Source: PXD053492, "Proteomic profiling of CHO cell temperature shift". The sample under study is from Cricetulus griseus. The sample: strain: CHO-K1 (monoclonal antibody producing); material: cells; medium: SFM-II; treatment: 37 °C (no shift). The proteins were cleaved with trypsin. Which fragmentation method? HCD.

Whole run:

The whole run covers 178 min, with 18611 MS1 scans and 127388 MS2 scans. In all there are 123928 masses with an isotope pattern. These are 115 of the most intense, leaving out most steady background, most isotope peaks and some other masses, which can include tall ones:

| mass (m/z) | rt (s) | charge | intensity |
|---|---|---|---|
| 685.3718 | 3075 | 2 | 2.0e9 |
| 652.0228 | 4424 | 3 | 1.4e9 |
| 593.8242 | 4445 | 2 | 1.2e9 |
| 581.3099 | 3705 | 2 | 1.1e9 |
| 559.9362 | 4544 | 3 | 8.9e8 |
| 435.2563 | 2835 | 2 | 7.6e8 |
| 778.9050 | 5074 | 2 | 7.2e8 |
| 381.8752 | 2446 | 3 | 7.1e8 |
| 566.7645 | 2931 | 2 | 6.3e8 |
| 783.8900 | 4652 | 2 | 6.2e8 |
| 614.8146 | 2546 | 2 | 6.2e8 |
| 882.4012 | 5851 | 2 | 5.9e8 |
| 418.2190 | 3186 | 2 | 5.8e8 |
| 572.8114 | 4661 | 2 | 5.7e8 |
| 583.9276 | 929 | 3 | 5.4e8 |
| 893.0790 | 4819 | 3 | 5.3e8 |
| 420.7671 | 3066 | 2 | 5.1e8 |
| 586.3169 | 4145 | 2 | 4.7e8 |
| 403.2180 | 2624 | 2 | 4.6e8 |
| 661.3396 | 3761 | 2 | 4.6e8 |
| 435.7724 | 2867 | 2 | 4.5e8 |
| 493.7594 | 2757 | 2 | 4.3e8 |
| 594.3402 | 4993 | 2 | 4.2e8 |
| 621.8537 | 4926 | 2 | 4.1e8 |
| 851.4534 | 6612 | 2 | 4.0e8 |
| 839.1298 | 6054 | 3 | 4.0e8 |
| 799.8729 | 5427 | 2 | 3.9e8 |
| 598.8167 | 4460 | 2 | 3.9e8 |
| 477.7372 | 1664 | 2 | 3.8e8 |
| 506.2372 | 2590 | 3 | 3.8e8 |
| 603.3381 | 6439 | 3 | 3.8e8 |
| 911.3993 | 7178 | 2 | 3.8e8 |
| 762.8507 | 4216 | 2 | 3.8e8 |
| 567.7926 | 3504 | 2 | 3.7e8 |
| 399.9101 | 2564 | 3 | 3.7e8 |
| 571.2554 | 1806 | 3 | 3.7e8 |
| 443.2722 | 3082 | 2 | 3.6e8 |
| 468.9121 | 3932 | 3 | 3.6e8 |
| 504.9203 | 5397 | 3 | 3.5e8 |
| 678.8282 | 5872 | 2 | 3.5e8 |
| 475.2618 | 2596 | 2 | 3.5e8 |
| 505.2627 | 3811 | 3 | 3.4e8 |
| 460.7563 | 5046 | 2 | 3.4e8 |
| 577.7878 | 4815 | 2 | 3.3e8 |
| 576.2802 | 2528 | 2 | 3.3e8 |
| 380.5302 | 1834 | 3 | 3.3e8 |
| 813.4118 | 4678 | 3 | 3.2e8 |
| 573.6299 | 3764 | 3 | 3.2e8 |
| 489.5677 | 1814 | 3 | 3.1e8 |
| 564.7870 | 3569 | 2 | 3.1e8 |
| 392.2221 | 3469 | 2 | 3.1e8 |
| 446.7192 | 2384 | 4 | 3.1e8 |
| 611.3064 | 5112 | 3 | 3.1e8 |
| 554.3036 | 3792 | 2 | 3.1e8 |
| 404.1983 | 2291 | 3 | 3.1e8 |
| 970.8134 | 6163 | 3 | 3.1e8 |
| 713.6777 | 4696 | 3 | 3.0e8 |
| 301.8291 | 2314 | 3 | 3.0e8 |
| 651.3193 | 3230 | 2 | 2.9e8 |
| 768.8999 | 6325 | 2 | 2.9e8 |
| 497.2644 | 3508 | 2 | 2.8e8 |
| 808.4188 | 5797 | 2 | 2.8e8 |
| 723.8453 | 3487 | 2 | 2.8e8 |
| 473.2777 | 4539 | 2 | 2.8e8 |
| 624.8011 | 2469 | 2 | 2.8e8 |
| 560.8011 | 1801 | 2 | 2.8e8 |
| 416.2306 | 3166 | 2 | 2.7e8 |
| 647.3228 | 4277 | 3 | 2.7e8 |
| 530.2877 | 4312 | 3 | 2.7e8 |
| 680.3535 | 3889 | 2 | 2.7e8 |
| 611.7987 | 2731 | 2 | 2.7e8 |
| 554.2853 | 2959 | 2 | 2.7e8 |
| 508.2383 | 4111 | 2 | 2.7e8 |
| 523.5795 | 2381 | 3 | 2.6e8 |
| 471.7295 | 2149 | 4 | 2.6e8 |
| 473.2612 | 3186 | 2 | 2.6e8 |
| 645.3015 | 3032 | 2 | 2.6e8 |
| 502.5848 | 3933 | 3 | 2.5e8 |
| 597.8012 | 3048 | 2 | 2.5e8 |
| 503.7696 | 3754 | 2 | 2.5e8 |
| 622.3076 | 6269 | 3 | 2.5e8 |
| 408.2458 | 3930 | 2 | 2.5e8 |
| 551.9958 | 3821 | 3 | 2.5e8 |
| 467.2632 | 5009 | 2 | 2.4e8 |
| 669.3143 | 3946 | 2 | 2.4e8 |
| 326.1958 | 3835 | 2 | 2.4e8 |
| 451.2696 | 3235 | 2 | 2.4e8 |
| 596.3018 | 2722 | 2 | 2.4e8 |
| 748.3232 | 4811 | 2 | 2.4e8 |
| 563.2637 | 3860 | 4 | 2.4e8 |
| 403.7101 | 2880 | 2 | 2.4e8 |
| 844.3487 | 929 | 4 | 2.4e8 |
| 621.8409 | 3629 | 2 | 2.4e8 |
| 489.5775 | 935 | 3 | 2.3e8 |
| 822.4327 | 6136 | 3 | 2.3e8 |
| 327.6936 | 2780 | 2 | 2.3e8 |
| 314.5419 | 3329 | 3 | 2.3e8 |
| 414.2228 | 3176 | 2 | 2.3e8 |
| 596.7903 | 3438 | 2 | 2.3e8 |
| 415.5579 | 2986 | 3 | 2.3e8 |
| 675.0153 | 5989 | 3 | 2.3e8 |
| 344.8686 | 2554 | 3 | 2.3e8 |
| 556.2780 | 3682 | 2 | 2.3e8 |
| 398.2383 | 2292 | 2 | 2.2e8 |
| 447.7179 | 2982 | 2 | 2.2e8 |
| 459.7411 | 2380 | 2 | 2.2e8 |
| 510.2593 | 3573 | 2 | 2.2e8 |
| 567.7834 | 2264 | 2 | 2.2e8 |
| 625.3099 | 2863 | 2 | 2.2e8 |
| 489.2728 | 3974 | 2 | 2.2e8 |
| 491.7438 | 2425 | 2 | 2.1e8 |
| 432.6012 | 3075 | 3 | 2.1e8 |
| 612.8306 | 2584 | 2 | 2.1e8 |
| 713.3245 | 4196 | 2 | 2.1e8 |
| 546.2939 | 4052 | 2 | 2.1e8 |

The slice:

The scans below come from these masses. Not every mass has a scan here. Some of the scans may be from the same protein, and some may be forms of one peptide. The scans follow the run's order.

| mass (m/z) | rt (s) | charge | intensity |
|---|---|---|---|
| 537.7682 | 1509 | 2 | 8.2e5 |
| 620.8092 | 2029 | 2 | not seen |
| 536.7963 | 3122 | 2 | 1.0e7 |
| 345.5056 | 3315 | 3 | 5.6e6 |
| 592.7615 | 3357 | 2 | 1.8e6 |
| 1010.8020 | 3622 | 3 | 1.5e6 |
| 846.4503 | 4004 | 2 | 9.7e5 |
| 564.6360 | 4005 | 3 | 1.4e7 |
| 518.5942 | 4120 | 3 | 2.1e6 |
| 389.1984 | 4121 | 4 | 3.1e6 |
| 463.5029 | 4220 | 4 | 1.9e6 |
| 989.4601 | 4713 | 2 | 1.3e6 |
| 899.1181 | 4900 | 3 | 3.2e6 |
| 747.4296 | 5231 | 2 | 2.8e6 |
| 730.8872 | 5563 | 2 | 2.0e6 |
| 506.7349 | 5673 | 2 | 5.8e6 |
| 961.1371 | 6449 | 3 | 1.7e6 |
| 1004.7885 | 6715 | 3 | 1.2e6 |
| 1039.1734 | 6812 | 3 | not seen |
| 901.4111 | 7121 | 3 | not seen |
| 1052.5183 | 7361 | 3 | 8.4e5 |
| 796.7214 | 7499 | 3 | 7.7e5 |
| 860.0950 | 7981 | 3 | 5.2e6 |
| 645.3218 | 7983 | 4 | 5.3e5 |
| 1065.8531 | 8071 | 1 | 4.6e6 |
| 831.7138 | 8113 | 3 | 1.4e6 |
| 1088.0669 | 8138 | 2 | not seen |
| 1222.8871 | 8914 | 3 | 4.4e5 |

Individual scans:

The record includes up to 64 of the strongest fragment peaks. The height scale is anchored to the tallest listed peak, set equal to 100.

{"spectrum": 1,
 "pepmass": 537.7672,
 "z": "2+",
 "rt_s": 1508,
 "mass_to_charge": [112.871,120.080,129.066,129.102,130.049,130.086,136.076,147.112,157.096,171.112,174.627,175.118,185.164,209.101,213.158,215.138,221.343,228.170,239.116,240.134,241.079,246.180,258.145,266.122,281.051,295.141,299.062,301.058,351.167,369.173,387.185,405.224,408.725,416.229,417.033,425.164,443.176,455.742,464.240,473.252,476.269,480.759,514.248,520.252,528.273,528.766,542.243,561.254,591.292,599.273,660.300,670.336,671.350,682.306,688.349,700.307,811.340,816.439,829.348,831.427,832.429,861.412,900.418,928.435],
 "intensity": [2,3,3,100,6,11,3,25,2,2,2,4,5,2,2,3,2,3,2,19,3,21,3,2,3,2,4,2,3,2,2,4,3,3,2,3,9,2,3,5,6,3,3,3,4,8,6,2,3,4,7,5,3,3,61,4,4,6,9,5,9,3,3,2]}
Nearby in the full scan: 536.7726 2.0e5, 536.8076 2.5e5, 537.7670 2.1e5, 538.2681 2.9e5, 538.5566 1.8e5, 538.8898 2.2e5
Proposed peptides:
1. (ac)-SEKPDTEVK, probability 99%
From: tRNA (uracil-5-)-methyltransferase homolog A (Trmt2a, G3HEQ2)
Explained peaks:
mz,ion
147.11,y1
246.18,y2
476.27,y4
591.29,y5
688.35,y6
816.44,y7
408.73,y7^2
473.25,y8^2
130.05,b1
387.19,b3
599.27,b5
700.31,b6
829.35,b7
928.44,b8
129.10,y1-18
130.09,y1-17
228.17,y2-18
670.34,y6-18
464.24,y8-18^2
241.08,b2-18
369.17,b3-18
682.31,b6-18
811.34,b7-18
528.77,precursor-18^2
240.13,internal EK-18
258.15,internal EK
443.18,internal PDTE
542.24,internal PDTEV

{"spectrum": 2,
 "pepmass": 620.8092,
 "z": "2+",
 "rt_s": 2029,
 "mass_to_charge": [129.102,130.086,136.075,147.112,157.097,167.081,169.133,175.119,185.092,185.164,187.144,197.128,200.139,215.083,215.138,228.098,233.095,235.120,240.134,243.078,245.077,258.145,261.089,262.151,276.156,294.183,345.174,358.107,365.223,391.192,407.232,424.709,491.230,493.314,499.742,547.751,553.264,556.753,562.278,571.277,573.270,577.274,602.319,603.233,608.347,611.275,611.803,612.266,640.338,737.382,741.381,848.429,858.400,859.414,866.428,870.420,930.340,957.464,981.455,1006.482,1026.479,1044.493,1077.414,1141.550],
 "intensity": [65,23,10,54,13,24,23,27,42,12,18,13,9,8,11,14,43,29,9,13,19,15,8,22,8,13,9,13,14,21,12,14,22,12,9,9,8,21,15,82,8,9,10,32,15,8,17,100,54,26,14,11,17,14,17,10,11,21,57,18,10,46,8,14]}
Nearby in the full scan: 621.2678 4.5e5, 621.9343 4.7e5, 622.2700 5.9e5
Proposed peptides:
1. VPSSETPEAAPR, probability 99%
From: Pleckstrin homology domain containing, family O member 2 (Plekho2, A0A3L7HVZ0)
Explained peaks:
mz,ion
175.12,y1
640.34,y6
741.38,y7
957.46,y9
1044.49,y10
1141.55,y11
571.28,y11^2
197.13,b2
1026.48,y10-18
562.28,y11-18^2
169.13,a2
611.80,precursor-18^2
240.13,internal AAP
Likely also present: EMDEEDKAFK [z=2] - y1 147.11, b2 261.09, y2 294.18, y4 493.31, y6 737.38, y7 866.43, y8 981.46

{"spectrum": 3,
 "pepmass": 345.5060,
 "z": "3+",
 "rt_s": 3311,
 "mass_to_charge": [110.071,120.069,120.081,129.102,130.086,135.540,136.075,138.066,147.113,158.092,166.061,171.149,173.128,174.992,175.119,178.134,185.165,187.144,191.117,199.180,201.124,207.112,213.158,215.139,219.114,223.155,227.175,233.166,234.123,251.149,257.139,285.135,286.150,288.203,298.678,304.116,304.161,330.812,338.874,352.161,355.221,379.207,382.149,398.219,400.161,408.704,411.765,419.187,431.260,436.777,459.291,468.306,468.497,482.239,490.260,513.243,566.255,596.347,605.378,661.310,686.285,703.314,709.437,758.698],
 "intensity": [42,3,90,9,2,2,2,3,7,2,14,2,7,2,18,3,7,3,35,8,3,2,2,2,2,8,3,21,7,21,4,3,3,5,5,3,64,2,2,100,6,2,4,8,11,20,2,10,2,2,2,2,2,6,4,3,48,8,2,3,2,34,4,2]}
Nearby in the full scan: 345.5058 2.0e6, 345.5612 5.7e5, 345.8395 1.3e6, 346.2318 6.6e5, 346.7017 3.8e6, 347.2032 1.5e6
Proposed peptides:
1. AFIHFDER, probability 99%
From: Heterogeneous nuclear ribonucleoprotein Q (H671_4g13231, A0A061I130)
Explained peaks:
mz,ion
175.12,y1
304.16,y2
419.19,y3
566.26,y4
703.31,y5
352.16,y5^2
408.70,y6^2
482.24,y7^2
219.11,b2
158.09,y1-17
286.15,y2-18
686.29,y5-17
191.12,a2
223.16,internal IH-28
251.15,internal IH
257.14,internal HF-28
285.14,internal HF
398.22,internal FIH
400.16,internal HFD
513.24,internal IHFD
110.07,immonium H
120.08,immonium F

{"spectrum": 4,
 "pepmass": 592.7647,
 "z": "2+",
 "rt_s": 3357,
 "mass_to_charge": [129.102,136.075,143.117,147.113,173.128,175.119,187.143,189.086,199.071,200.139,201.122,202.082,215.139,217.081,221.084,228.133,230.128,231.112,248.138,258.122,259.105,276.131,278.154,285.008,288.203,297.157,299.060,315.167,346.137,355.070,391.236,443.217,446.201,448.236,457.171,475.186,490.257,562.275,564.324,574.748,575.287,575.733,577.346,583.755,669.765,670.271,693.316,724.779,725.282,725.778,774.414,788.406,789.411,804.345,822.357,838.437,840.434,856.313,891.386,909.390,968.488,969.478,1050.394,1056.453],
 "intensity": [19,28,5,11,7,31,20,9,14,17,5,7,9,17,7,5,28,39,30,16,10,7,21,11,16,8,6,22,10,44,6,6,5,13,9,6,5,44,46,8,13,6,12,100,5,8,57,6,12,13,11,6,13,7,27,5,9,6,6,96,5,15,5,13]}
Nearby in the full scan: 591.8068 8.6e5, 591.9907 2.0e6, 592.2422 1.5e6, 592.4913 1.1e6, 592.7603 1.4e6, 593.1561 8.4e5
Proposed peptides:
1. QFSEMNC(cam)LR, probability 90%
From: Glutathione S-transferase theta-2 (LOC100766034, G3HY07)
Explained peaks:
mz,ion
175.12,y1
288.20,y2
448.24,y3
562.28,y4
693.32,y5
822.36,y6
909.39,y7
1056.45,y8
276.13,b2
804.35,y6-18
891.39,y7-18
258.12,b2-18
259.11,b2-17
346.14,b3-17
475.19,b4-17
248.14,a2
583.76,precursor-18^2
189.09,internal SE-28
199.07,internal SE-18
217.08,internal SE

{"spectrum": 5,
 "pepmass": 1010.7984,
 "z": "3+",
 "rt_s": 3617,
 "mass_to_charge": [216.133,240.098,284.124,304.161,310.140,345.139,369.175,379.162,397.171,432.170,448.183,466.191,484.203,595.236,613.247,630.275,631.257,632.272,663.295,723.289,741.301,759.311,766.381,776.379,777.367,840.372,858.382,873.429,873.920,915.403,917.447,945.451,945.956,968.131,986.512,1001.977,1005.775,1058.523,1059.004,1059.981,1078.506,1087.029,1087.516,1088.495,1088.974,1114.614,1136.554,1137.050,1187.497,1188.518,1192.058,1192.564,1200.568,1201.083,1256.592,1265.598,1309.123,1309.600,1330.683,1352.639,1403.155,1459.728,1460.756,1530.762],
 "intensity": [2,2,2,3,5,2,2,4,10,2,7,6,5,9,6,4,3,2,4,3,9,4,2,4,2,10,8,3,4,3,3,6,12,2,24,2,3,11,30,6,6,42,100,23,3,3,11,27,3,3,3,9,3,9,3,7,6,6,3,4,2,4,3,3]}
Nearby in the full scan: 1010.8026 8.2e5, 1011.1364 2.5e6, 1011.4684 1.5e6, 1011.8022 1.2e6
Proposed peptides:
1. EPTSSEQVGPEGSGSAAEESKPILTEEER, probability 99%
From: UBX domain-containing protein 1 (LOC113830638, A0A061IF88)
Explained peaks:
mz,ion
304.16,y2
663.30,y5
776.38,y6
986.51,y8
1114.61,y9
1330.68,y11
1459.73,y12
1530.76,y13
873.43,y16^2
945.45,y18^2
1087.03,y21^2
1136.55,y22^2
1200.57,y23^2
631.26,b6
759.31,b7
858.38,b8
915.40,b9
1078.51,y21-17^2
1192.06,y23-17^2
1256.59,y24-17^2
310.14,b3-18
397.17,b4-18
484.20,b5-18
613.25,b6-18
741.30,b7-18
840.37,b8-18
284.12,internal GPE
345.14,internal SEQ
432.17,internal SSEQ
630.28,internal PTSSEQ
945.96,y18^2 isotope
1137.05,y22^2 isotope
1192.56,y23-17^2 isotope

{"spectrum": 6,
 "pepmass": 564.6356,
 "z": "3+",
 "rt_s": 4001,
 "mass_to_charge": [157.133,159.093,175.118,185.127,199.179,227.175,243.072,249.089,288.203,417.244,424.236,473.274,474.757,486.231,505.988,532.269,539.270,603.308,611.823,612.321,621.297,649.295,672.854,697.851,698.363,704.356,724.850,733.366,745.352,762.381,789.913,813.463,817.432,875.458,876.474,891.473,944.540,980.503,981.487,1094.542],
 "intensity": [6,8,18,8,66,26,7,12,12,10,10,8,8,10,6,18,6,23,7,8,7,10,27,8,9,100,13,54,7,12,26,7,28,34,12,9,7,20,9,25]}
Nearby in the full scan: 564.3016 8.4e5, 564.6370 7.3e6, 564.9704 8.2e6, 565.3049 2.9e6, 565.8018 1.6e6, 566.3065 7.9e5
Proposed peptides:
1. ILAGDKNYITADELR, probability 99%
From: Actinin, alpha 1 (Actn1, A0A8C2M8H1)
Explained peaks:
mz,ion
175.12,y1
288.20,y2
417.24,y3
532.27,y4
603.31,y5
704.36,y6
817.43,y7
980.50,y8
1094.54,y9
611.82,y10^2
697.85,y12^2
733.37,y13^2
789.91,y14^2
227.18,b2
875.46,b8
724.85,y13-17^2
199.18,a2
157.13,internal LA-28
185.13,internal LA
612.32,y10^2 isotope

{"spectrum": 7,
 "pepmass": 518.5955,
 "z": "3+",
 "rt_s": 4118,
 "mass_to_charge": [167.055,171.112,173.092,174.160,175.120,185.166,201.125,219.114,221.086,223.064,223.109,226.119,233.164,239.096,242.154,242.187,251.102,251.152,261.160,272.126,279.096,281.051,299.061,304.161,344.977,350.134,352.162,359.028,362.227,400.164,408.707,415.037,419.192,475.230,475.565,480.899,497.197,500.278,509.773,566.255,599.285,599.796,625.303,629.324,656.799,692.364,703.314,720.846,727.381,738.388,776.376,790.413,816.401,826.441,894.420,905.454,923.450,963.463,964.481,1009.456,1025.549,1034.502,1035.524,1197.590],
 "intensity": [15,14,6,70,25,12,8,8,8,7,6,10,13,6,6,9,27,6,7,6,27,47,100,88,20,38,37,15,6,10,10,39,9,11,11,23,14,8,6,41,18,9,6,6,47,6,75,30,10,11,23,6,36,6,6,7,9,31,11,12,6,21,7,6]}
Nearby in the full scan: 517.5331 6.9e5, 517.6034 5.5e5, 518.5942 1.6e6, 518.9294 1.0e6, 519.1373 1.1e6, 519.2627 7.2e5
Relative to scan 3, the neutral mass is about 519.27 Da heavier. Shared peaks include that scan's y1, y2, y3, y4, y5, y5^2 and y6^2. Moved by the same mass: scan 3's b2 to 738.39 (b6 here).
Proposed peptides:
1. LKDYAFIHFDER, probability 99%
From: Heterogeneous nuclear ribonucleoprotein Q (H671_4g13231, A0A061I130)
Explained peaks:
mz,ion
175.12,y1
304.16,y2
419.19,y3
566.26,y4
703.31,y5
352.16,y5^2
816.40,y6
408.71,y6^2
963.46,y7
1034.50,y8
1197.59,y9
599.29,y9^2
656.80,y10^2
720.85,y11^2
480.90,y11^3
242.19,b2
738.39,b6
350.13,internal DYA
400.16,internal HFD

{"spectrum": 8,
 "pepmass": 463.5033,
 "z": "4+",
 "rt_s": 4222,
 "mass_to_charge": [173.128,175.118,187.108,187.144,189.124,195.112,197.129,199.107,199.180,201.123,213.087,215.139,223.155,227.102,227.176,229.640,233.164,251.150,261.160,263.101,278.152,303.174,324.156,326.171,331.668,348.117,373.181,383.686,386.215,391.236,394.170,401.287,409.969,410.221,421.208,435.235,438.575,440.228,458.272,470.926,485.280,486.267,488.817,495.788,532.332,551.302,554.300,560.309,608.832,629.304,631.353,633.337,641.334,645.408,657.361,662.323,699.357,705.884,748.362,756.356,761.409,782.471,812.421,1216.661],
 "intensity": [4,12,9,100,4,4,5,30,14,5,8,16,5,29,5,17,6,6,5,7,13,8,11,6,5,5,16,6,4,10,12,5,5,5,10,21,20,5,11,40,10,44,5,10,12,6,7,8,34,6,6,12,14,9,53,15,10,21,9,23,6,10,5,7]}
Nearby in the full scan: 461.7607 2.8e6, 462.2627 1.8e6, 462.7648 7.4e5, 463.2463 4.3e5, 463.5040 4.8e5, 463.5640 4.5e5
Proposed peptides:
1. TIPEPPPEAHHIMLLR, probability 99%
From: Glutathione S-transferase theta-2 (LOC100766034, G3HY07)
Explained peaks:
mz,ion
175.12,y1
401.29,y3
532.33,y4
645.41,y5
782.47,y6
495.79,y8^2
560.31,y9^2
1216.66,y10
608.83,y10^2
657.36,y11^2
438.58,y11^3
705.88,y12^2
470.93,y12^3
409.97,y14^4
215.14,b2
551.30,y9-18^2
761.41,y13-18^2
197.13,b2-18
187.14,a2
195.11,internal PP
199.11,internal PE-28
199.18,internal LL-28
223.16,internal HI-28
227.10,internal PE
227.18,internal LL
251.15,internal HI
324.16,internal PEP
421.21,internal PEPP
629.30,internal PPPEAH
410.22,y14^4 isotope

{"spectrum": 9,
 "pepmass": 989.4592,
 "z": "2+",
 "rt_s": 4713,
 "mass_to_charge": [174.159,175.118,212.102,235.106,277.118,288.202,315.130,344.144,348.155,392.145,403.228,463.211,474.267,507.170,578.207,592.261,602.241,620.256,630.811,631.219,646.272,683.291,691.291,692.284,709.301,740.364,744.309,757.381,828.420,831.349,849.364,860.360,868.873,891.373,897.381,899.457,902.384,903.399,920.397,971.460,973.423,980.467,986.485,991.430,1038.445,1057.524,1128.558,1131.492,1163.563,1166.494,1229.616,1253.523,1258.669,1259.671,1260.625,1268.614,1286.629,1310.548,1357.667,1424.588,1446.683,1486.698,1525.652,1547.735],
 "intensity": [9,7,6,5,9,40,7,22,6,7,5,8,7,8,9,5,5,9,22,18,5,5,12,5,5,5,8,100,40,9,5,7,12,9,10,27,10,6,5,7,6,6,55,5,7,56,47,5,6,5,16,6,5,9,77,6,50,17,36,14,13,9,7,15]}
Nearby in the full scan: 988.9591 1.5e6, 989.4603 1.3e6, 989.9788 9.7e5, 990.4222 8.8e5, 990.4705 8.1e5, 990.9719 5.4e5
Proposed peptides:
1. LDDFEAGTAASAAPGEADLR isolated at M+1, probability 99%
From: FAS-associated death domain protein (Fadd, G3HQ71)
Explained peaks:
mz,ion
175.12,y1
288.20,y2
403.23,y3
474.27,y4
757.38,y7
828.42,y8
899.46,y9
986.49,y10
1057.52,y11
1128.56,y12
1229.62,y13
1286.63,y14
1357.67,y15
1486.70,y16
344.14,b3
620.26,b5
691.29,b6
849.36,b8
920.40,b9
991.43,b10
1268.61,y14-18
602.24,b5-18
831.35,b8-18
902.38,b9-18
973.42,b10-18
1131.49,b12-18
592.26,a5
277.12,internal FE
348.16,internal FEA
392.15,internal DFE
507.17,internal DDFE

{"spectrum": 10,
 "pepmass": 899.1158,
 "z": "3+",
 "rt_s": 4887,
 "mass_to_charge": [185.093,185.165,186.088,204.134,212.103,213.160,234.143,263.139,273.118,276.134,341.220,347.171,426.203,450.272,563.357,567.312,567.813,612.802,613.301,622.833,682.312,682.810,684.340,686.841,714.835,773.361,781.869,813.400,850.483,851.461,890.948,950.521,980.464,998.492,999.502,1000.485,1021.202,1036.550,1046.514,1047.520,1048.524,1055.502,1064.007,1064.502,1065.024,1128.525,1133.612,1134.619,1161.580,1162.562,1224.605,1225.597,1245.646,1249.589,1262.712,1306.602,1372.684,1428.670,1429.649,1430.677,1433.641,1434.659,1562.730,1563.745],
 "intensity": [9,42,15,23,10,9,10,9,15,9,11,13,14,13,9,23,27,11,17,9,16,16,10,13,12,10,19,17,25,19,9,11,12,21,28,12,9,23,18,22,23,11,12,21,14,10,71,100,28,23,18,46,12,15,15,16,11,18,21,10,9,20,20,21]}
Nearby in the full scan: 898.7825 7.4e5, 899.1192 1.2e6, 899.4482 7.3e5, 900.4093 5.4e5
Proposed peptides:
1. KYGGPPPDSVYSGQ(deam)QPSVGTEIFVGK, probability 40%
2. KYGGPPPDSVYSGQQ(deam)PSVGTEIFVGK, probability 5%
3. another sequence or form, probability 55%
The doubt is over which residue is modified.
From: Heterogeneous nuclear ribonucleoprotein Q (H671_4g13231, A0A061I130), if the peptide is right
Explained peaks for the first candidate:
mz,ion
204.13,y2
450.27,y4
563.36,y5
850.48,y8
1036.55,y10
1133.61,y11
567.31,y11^2
1048.52,y20^2
998.49,b10
1161.58,b11
1434.66,b14
1562.73,b15
781.87,b15^2
622.83,y12-17^2
1372.68,y13-18
980.46,b10-18
773.36,b15-17^2
212.10,internal GGP
567.81,y11^2 isotope
1134.62,y11 isotope
1563.75,b15 isotope

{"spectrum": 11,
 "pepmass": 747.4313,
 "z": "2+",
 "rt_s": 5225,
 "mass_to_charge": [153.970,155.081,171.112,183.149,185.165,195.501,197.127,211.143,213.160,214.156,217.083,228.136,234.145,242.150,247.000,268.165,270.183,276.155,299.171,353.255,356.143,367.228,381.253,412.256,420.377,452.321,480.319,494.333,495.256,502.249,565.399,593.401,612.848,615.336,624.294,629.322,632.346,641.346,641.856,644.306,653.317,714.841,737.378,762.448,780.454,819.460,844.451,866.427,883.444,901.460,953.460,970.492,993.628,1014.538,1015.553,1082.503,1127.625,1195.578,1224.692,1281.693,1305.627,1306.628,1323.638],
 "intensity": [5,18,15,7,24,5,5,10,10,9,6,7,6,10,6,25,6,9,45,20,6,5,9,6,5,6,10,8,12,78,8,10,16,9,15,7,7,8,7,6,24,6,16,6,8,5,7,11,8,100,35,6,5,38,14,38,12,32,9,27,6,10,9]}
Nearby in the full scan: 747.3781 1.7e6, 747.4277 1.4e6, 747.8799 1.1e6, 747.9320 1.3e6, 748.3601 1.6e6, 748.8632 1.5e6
Proposed peptides:
1. VLGPLIGTQIPEEK, probability 99%
From: Glutathione S-transferase theta-2 (LOC100766034, G3HY07)
Explained peaks:
mz,ion
276.16,y2
502.25,y4
615.34,y5
844.45,y7
901.46,y8
1014.54,y9
1127.63,y10
1224.69,y11
612.85,y11^2
1281.69,y12
641.35,y12^2
213.16,b2
270.18,b3
367.23,b4
480.32,b5
593.40,b6
883.44,y8-18
632.35,y12-18^2
185.17,a2
452.32,a5
155.08,internal GP
171.11,internal LG
183.15,internal PL-28
211.14,internal PL
214.16,internal QI-28
242.15,internal QI
268.17,internal LGP
356.14,internal PEE

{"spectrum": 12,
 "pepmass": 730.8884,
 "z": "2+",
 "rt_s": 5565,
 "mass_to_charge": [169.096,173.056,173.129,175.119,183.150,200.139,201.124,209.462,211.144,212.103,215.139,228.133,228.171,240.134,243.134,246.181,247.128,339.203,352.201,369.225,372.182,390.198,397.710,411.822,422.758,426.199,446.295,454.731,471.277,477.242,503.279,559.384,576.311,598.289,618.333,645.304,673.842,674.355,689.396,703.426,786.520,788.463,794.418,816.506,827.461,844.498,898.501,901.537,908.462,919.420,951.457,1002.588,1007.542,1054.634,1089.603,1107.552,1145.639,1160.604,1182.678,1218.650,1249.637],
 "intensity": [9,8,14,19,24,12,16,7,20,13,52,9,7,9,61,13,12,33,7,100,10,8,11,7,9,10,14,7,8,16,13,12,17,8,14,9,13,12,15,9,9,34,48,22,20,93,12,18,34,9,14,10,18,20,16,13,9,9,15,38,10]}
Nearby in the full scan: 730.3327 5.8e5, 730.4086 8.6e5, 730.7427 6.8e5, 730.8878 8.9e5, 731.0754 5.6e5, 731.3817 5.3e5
Proposed peptides:
1. LEESTDNILSIVK, probability 90%
From: LOW QUALITY PROTEIN: regulatory factor X-associated protein isoform X2 (Rfxap, A0A9J7H9W6)
Explained peaks:
mz,ion
246.18,y2
446.30,y4
559.38,y5
786.52,y7
901.54,y8
1002.59,y9
1089.60,y10
1218.65,y11
674.36,y12^2
243.13,b2
372.18,b3
228.17,y2-18
215.14,a2
Likely also present: RGQIYILPIQVNPVNDPPR [z=3] - y1 175.12, y3 369.23, b5 618.33, y7 794.42, y8 908.46

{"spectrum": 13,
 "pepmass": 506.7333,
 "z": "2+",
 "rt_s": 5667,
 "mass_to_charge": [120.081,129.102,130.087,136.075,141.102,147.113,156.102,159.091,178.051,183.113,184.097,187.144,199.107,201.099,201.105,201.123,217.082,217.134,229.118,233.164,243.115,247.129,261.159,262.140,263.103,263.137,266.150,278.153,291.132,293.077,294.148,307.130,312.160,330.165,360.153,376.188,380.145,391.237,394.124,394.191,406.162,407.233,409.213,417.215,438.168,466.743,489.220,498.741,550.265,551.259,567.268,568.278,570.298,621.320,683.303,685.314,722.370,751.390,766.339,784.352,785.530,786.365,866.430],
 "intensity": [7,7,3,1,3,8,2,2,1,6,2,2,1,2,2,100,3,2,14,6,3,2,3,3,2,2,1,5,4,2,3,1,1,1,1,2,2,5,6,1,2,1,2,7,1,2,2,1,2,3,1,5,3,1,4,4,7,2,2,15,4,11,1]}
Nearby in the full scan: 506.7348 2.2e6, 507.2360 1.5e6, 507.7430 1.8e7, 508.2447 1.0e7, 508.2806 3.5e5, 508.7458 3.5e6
Proposed peptides:
1. DITYEPM(ox)K, probability 95%
From: BTB/POZ domain-containing protein KCTD19 (Kctd19, A0A9J7GWT4)
Explained peaks:
mz,ion
147.11,y1
294.15,y2
683.30,y5
784.35,y6
229.12,b2
330.17,b3
129.10,y1-18
130.09,y1-17
766.34,y6-18
201.12,a2
136.08,immonium Y

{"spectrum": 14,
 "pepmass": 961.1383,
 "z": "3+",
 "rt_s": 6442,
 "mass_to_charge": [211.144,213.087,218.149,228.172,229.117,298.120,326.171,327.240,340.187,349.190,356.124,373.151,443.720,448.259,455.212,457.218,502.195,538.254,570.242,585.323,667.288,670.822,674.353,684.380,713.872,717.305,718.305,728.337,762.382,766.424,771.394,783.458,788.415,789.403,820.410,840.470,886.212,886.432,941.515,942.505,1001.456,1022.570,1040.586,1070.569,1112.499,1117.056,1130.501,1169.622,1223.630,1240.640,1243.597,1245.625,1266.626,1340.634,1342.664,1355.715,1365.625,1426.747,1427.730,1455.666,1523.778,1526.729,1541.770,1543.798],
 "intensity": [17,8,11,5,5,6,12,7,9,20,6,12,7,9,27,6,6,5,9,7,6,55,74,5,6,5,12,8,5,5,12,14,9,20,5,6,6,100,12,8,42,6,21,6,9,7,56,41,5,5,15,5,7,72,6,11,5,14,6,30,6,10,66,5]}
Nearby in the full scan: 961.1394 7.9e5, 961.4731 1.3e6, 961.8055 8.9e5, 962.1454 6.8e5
Proposed peptides:
1. VKVWGNVGTVEWADPIEDPDPEVMAK, probability 99%
From: Heterogeneous nuclear ribonucleoprotein Q (H671_4g13231, A0A061I130)
Explained peaks:
mz,ion
218.15,y2
349.19,y3
448.26,y4
674.35,y6
886.43,y8
443.72,y8^2
1001.46,y9
1130.50,y10
1243.60,y11
1340.63,y12
670.82,y12^2
1455.67,y13
728.34,y13^2
228.17,b2
327.24,b3
684.38,b6
783.46,b7
840.47,b8
941.52,b9
1040.59,b10
1169.62,b11
585.32,b11^2
1355.72,b12
1426.75,b13
713.87,b13^2
1541.77,b14
771.39,b14^2
1112.50,y10-18
211.14,b2-17
766.42,b7-17
1022.57,b10-18
1523.78,b14-18
762.38,b14-18^2
213.09,internal DP
229.12,internal VE
326.17,internal DPI
340.19,internal PIE
373.15,internal WAD
455.21,internal DPIE
457.22,internal VWGN
502.20,internal EWAD
538.25,internal PDPEV
667.29,internal PIEDPD

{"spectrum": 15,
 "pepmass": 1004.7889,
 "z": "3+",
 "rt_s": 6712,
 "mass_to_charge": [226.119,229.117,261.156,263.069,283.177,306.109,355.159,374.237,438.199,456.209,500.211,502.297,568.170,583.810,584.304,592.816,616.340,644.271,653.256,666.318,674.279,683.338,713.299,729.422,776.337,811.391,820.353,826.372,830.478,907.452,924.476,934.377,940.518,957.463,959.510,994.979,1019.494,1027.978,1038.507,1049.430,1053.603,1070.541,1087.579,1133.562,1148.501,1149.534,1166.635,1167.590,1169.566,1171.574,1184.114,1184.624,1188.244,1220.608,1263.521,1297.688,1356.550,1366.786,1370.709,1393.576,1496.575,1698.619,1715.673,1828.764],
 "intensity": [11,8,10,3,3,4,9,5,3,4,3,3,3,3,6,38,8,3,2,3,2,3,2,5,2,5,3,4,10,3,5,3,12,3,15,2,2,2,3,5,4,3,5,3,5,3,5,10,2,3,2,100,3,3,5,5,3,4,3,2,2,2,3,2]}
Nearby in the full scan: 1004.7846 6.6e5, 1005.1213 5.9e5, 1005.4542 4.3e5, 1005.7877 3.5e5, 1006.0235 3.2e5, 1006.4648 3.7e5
Proposed peptides:
1. VEMGTSSQNDVDM(ox)SW(diox)IPQETLNQINK, probability 85%
2. another sequence or form, probability 15%
From: Translocon-associated protein subunit alpha (Ssr1, A0A8C2QQ39)
Explained peaks:
mz,ion
261.16,y2
374.24,y3
502.30,y4
616.34,y5
729.42,y6
830.48,y7
959.51,y8
1087.58,y9
1184.62,y10
592.82,y10^2
1297.69,y11
229.12,b2
820.35,b8
934.38,b9
1049.43,b10
1148.50,b11
1263.52,b12
1715.67,b15
1828.76,b16
1070.54,y9-17
1166.64,y10-18
1167.59,y10-17
583.81,y10-18^2
584.30,y10-17^2
500.21,b5-18
674.28,b7-18
1698.62,b15-17
226.12,internal PQ
263.07,internal DM(ox)
306.11,internal SW(diox)
355.16,internal PQE
456.21,internal PQET
568.17,internal DM(ox)SW(diox)
683.34,internal PQETLN

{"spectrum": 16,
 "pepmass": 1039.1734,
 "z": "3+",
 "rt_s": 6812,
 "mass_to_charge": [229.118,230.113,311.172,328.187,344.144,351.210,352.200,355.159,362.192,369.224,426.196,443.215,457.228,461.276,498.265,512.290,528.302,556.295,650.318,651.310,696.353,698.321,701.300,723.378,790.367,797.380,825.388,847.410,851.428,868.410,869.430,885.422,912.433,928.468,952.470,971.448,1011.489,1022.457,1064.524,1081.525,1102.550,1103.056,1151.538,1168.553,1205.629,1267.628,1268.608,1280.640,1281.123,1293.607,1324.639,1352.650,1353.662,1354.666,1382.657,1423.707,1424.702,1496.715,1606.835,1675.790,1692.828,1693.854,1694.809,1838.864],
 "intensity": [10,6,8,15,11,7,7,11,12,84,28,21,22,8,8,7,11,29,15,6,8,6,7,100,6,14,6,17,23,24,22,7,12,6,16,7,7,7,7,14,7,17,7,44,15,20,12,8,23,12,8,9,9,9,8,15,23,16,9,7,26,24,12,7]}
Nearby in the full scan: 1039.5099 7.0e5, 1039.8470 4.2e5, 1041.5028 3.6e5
Proposed peptides:
1. LDLDVPDSGPPVFAPVNDVSETQPQEPPR, probability 99%
From: Pleckstrin homology domain containing, family O member 2 (Plekho2, A0A3L7HVZ0)
Explained peaks:
mz,ion
369.22,y3
498.27,y4
723.38,y6
362.19,y6^2
851.43,y7
952.47,y8
1081.53,y9
1168.55,y10
1267.63,y11
1382.66,y12
1496.72,y13
1692.83,y15
1102.55,y20^2
1280.64,y24^2
229.12,b2
457.23,b4
556.30,b5
912.43,b9
1352.65,b13
1423.71,b14
352.20,y3-17
1151.54,y10-17
1675.79,y15-17
528.30,a5
230.11,internal TQ
311.17,internal PVN
328.19,internal LDV
344.14,internal DLD
355.16,internal PQE
426.20,internal PVND
443.22,internal DLDV
512.29,internal PPVFA
1103.06,y20^2 isotope
1353.66,b13 isotope
1354.67,b13 2nd isotope
1424.70,b14 isotope

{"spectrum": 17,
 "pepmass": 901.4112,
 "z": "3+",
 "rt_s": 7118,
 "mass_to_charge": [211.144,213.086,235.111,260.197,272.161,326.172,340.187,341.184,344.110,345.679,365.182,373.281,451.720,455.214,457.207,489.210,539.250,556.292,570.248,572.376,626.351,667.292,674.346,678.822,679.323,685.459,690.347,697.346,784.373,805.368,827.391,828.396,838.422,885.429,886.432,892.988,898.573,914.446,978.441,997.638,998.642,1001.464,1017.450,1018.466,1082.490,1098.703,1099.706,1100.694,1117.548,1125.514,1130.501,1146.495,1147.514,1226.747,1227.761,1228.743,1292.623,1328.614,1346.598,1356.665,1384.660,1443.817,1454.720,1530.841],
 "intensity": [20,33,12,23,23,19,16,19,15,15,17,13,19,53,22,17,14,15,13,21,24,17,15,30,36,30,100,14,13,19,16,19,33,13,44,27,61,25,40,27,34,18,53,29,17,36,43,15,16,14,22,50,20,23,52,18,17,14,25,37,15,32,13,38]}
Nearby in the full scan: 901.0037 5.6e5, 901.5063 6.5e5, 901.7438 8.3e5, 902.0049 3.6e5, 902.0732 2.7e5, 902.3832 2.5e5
Proposed peptides:
1. VW(diox)GNVGTVEWADPIEDPDPEVM(ox)AK, probability 30%
2. another sequence or form, probability 70%
From: Heterogeneous nuclear ribonucleoprotein Q (H671_4g13231, A0A061I130), if the peptide is right
Explained peaks:
mz,ion
365.18,y3
690.35,y6
345.68,y6^2
805.37,y7
451.72,y8^2
1017.45,y9
1146.50,y10
678.82,y12^2
489.21,b4
1346.60,b12
626.35,y6-64
1082.49,y10-64
827.39,b8-18
828.40,b8-17
1328.61,b12-18
326.17,internal DPI
340.19,internal PIE
455.21,internal DPIE
667.29,internal PIEDPD
679.32,y12^2 isotope

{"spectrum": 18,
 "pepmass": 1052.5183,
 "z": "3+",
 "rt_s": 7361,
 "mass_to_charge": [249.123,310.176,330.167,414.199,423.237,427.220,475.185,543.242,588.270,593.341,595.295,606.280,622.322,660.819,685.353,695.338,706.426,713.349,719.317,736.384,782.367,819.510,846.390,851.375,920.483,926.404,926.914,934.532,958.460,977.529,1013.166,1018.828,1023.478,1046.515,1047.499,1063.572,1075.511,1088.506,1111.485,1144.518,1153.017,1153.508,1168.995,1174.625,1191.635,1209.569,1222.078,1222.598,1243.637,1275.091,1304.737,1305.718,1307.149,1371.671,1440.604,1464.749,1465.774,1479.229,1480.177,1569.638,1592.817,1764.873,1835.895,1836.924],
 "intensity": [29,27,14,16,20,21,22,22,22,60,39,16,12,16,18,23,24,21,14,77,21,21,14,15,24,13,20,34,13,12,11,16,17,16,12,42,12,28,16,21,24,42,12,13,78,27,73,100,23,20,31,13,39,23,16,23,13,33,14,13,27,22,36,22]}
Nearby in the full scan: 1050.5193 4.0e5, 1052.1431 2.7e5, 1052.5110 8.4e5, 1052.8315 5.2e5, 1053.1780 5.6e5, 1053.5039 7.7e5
Proposed peptides:
1. TPSQEGLPLEHMAGDQC(cam)IQEDLLGLTFR, probability 90%
From: tRNA (uracil-5-)-methyltransferase homolog A (Trmt2a, G3HEQ2)
Explained peaks:
mz,ion
423.24,y3
593.34,y5
706.43,y6
819.51,y7
934.53,y8
1063.57,y9
1191.64,y10
1304.74,y11
1464.75,y12
1592.82,y13
1764.87,y15
1835.90,y16
1222.08,y21^2
1307.15,y23^2
1371.67,y24^2
1479.23,y26^2
1018.83,y27^3
414.20,b4
543.24,b5
713.35,b7
595.30,b11^2
660.82,b12^2
782.37,b15^2
846.39,b16^2
926.40,b17^2
1111.49,b20^2
1169.00,b21^2
1174.63,y10-17
695.34,b7-18
685.35,a7
1046.52,precursor-18^3
249.12,internal TF
Likely also present: EFTDLMIEMEDQTNDVHEAGIPTLDYK [z=3] - y2 310.18, b5 606.28, y6 736.38, y9 977.53, y11 1243.64

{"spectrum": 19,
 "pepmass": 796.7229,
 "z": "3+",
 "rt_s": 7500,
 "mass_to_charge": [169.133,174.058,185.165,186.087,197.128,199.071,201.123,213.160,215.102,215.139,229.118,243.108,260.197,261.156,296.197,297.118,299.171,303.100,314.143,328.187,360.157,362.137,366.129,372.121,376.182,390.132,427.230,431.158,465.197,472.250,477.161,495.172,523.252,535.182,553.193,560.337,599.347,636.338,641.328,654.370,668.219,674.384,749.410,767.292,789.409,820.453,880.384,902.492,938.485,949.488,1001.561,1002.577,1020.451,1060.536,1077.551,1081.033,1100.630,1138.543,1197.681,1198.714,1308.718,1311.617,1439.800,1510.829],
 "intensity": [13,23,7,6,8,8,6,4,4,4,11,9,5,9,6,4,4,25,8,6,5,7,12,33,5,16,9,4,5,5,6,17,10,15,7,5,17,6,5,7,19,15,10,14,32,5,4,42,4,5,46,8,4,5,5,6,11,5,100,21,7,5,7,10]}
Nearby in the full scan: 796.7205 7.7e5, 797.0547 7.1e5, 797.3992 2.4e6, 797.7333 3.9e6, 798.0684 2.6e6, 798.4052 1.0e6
Proposed peptides:
1. IDMLECDHQLIQEALIFDNK, probability 90%
From: Actinin, alpha 1 (Actn1, A0A8C2M8H1)
Explained peaks:
mz,ion
261.16,y2
376.18,y3
523.25,y4
636.34,y5
749.41,y6
820.45,y7
949.49,y8
1077.55,y9
229.12,b2
360.16,b3
1311.62,b11
1060.54,y9-17
201.12,a2

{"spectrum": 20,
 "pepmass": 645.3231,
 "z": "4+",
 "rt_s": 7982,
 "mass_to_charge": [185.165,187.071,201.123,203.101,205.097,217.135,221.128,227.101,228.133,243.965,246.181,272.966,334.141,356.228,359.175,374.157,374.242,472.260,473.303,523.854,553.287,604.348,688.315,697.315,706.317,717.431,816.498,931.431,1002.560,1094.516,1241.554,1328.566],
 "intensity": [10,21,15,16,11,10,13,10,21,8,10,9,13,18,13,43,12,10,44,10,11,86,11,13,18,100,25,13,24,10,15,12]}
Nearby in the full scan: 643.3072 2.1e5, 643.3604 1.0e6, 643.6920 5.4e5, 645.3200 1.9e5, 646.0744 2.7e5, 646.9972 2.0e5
Proposed peptides:
1. TTEQDLKDYFSTFGEVLMVQVK, probability 99%
From: TAR DNA-binding protein 43 (Tardbp, A0A8C2LUF5)
Explained peaks:
mz,ion
246.18,y2
374.24,y3
473.30,y4
604.35,y5
717.43,y6
816.50,y7
1002.56,y9
203.10,b2
688.32,b6
931.43,b8
1094.52,b9
1241.55,b10
356.23,y3-18
706.32,b12-18^2
187.07,internal GE
205.10,internal FG
228.13,internal VQ
334.14,internal FGE
359.18,internal MVQ
472.26,internal LMVQ

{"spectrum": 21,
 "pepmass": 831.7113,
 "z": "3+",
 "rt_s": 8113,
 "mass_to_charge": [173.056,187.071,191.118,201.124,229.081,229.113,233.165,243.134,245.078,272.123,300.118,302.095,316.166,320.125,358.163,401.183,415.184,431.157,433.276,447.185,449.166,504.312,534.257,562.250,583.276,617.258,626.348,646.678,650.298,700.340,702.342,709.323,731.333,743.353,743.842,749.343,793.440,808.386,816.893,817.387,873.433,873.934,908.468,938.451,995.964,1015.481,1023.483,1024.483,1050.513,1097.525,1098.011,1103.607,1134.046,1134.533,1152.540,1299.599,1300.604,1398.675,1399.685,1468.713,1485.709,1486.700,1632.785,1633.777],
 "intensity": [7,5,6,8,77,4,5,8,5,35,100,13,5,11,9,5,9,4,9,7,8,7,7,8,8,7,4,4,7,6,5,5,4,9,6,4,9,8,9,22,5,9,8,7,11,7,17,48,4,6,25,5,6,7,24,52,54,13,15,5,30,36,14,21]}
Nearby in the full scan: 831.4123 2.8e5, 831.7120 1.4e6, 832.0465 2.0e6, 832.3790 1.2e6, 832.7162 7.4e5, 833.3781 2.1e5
Proposed peptides:
1. (ac)-ADAFGDELFSVFEDDSTTAGTKK, probability 99%
From: Exosome RNA helicase MTR4 (Mtrex, A0A061ICN7)
Explained peaks:
mz,ion
433.28,y4
504.31,y5
793.44,y8
908.47,y9
1023.48,y10
1152.54,y11
1299.60,y12
650.30,y12^2
1398.68,y13
1485.71,y14
743.35,y14^2
1632.79,y15
816.89,y15^2
873.43,y16^2
1097.53,y20^2
229.08,b2
300.12,b3
447.19,b4
1134.53,y11-18
808.39,y15-17^2
1015.48,y19-17^2
272.12,a3
173.06,internal GD
187.07,internal DA
243.13,internal EL
245.08,internal DE
302.10,internal GDE
320.13,internal FGD
358.16,internal DEL
415.18,internal GDEL
449.17,internal FGDE
873.93,y16^2 isotope
1300.60,y12 isotope
1399.69,y13 isotope
1486.70,y14 isotope
1633.78,y15 isotope

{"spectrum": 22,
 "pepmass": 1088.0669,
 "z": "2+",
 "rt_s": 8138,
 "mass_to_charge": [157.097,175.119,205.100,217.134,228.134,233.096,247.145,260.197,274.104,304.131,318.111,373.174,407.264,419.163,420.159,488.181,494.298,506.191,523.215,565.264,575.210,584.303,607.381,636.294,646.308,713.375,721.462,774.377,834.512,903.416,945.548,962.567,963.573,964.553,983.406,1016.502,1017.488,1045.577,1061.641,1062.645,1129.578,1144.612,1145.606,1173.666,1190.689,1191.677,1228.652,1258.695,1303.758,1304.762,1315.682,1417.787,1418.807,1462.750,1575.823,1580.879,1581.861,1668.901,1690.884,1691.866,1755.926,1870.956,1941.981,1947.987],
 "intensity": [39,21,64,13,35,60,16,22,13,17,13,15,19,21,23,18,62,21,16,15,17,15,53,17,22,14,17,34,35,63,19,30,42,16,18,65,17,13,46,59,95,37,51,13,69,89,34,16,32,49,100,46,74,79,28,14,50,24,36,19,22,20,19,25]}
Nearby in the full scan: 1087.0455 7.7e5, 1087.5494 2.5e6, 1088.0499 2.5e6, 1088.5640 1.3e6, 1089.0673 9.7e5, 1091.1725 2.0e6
Proposed peptides:
1. VQSGLDLFSVLLEQNDLER, probability 99%
From: FAS-associated death domain protein (Fadd, G3HQ71)
Explained peaks:
mz,ion
175.12,y1
646.31,y5
774.38,y6
903.42,y7
1016.50,y8
1129.58,y9
1228.65,y10
1315.68,y11
1462.75,y12
1575.82,y13
1690.88,y14
1947.99,y17
228.13,b2
713.38,b7
373.17,internal SGLD
Likely also present: TMADSSYNLEVQNILSFLK [z=2] - b2 233.10, y2 260.20, b3 304.13, y3 407.26, y4 494.30, b5 506.19, y5 607.38, y7 834.51, y8 962.57, b9 983.41, y11 1303.76

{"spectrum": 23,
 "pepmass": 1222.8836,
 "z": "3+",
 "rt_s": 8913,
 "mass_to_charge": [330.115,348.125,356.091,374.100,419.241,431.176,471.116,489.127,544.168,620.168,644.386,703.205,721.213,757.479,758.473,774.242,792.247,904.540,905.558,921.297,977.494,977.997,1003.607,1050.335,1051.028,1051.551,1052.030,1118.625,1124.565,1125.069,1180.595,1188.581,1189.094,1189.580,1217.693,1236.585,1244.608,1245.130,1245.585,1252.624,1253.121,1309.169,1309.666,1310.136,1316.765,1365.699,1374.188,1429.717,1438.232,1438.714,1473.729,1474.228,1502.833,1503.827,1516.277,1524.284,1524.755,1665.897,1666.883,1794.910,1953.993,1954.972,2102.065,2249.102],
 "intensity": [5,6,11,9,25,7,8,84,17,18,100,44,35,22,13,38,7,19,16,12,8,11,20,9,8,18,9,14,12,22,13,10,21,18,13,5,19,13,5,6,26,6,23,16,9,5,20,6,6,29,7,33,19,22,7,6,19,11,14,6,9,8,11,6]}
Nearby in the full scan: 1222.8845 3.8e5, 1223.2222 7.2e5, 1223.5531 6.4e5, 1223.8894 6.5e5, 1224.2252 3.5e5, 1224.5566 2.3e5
Proposed peptides:
1. C(pyrocam)TEDMTAEELQQFFC(cam)QYGEVVDVFIPKPFR, probability 70%
2. another sequence or form, probability 30%
From: TAR DNA-binding protein 43 (Tardbp, A0A8C2LUF5), if the peptide is right
Explained peaks:
mz,ion
419.24,y3
644.39,y5
757.48,y6
904.54,y7
1003.61,y8
1118.63,y9
1217.69,y10
1316.77,y11
1502.83,y13
1665.90,y14
1953.99,y16
977.49,y16^2
1051.03,y17^2
1124.57,y18^2
1188.58,y19^2
1252.62,y20^2
1309.17,y21^2
1473.73,y24^2
374.10,b3
489.13,b4
620.17,b5
721.21,b6
792.25,b7
921.30,b8
1050.34,b9
356.09,b3-18
471.12,b4-18
703.21,b6-18
774.24,b7-18
348.13,internal DMT
431.18,internal TAEE
978.00,y16^2 isotope
1125.07,y18^2 isotope
1503.83,y13 isotope

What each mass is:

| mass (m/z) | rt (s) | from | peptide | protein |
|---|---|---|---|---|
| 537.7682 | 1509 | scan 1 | (ac)-SEKPDTEVK | Trmt2a |
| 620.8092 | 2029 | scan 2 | VPSSETPEAAPR | Plekho2 |
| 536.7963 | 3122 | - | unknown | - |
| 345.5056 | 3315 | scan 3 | AFIHFDER | Heterogeneous nuclear ribonucleoprotein Q (A0A061I130) |
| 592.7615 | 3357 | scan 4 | QFSEMNC(cam)LR | Glutathione S-transferase theta-2 (G3HY07) |
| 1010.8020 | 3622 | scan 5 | EPTSSEQVGPEGSGSAAEESKPILTEEER | UBX domain-containing protein 1 (A0A061IF88) |
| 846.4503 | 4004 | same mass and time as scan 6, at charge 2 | ILAGDKNYITADELR | Actn1 |
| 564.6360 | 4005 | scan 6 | ILAGDKNYITADELR | Actn1 |
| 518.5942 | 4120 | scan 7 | LKDYAFIHFDER | Heterogeneous nuclear ribonucleoprotein Q (A0A061I130) |
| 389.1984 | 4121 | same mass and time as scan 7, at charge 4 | LKDYAFIHFDER | Heterogeneous nuclear ribonucleoprotein Q (A0A061I130) |
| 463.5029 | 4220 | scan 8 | TIPEPPPEAHHIMLLR | Glutathione S-transferase theta-2 (G3HY07) |
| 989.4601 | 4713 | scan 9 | LDDFEAGTAASAAPGEADLR isolated at M+1 | Fadd |
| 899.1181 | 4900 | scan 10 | KYGGPPPDSVYSGQ(deam)QPSVGTEIFVGK (only a guess) | Heterogeneous nuclear ribonucleoprotein Q (A0A061I130), if the peptide is right |
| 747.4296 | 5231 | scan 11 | VLGPLIGTQIPEEK | Glutathione S-transferase theta-2 (G3HY07) |
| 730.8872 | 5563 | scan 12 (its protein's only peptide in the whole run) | LEESTDNILSIVK | Rfxap (rests on one peptide) |
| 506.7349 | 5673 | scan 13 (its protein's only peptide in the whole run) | DITYEPM(ox)K | Kctd19 (rests on one peptide) |
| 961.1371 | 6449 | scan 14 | VKVWGNVGTVEWADPIEDPDPEVMAK | Heterogeneous nuclear ribonucleoprotein Q (A0A061I130) |
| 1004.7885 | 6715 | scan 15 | VEMGTSSQNDVDM(ox)SW(diox)IPQETLNQINK | Ssr1 |
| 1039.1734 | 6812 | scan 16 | LDLDVPDSGPPVFAPVNDVSETQPQEPPR | Plekho2 |
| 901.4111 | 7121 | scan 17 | VW(diox)GNVGTVEWADPIEDPDPEVM(ox)AK (only a guess) | Heterogeneous nuclear ribonucleoprotein Q (A0A061I130), if the peptide is right |
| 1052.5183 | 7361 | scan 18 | TPSQEGLPLEHMAGDQC(cam)IQEDLLGLTFR | Trmt2a |
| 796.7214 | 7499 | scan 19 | IDMLECDHQLIQEALIFDNK | Actn1 |
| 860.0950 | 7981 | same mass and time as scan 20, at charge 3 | TTEQDLKDYFSTFGEVLMVQVK | Tardbp |
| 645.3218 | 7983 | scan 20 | TTEQDLKDYFSTFGEVLMVQVK | Tardbp |
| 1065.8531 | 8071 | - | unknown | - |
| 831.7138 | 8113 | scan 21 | (ac)-ADAFGDELFSVFEDDSTTAGTKK | Mtrex |
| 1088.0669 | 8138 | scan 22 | VQSGLDLFSVLLEQNDLER | Fadd |
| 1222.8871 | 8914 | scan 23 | C(pyrocam)TEDMTAEELQQFFC(cam)QYGEVVDVFIPKPFR (uncertain) | Tardbp, if the peptide is right |

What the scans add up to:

- Scans 1 and 18: 2 peptides of tRNA (uracil-5-)-methyltransferase homolog A (Trmt2a, G3HEQ2). These scans cover residues 2-10 and 377-404 of its 625 residues.
- Scans 2 and 16: 2 peptides of Pleckstrin homology domain containing, family O member 2 (Plekho2, A0A3L7HVZ0). These scans cover residues 173-201 and 293-304 of its 499 residues.
- Scans 3, 7 and 14: 3 peptides of Heterogeneous nuclear ribonucleoprotein Q (H671_4g13231, A0A061I130). These scans cover residues 317-342 and 376-387 of its 568 residues. Scans 10 and 17 may belong here too.
- Scans 4, 8 and 11: 3 peptides of Glutathione S-transferase theta-2 (LOC100766034, G3HY07). These scans cover residues 44-52, 118-131 and 224-239 of its 244 residues.
- Scans 6 and 19: 2 peptides of Actinin, alpha 1 (Actn1, A0A8C2M8H1). These scans cover residues 685-704 and 857-871 of its 914 residues.
- Scans 9 and 22: 2 peptides of FAS-associated death domain protein (Fadd, G3HQ71). These scans cover residues 39-57 and 79-98 of its 208 residues.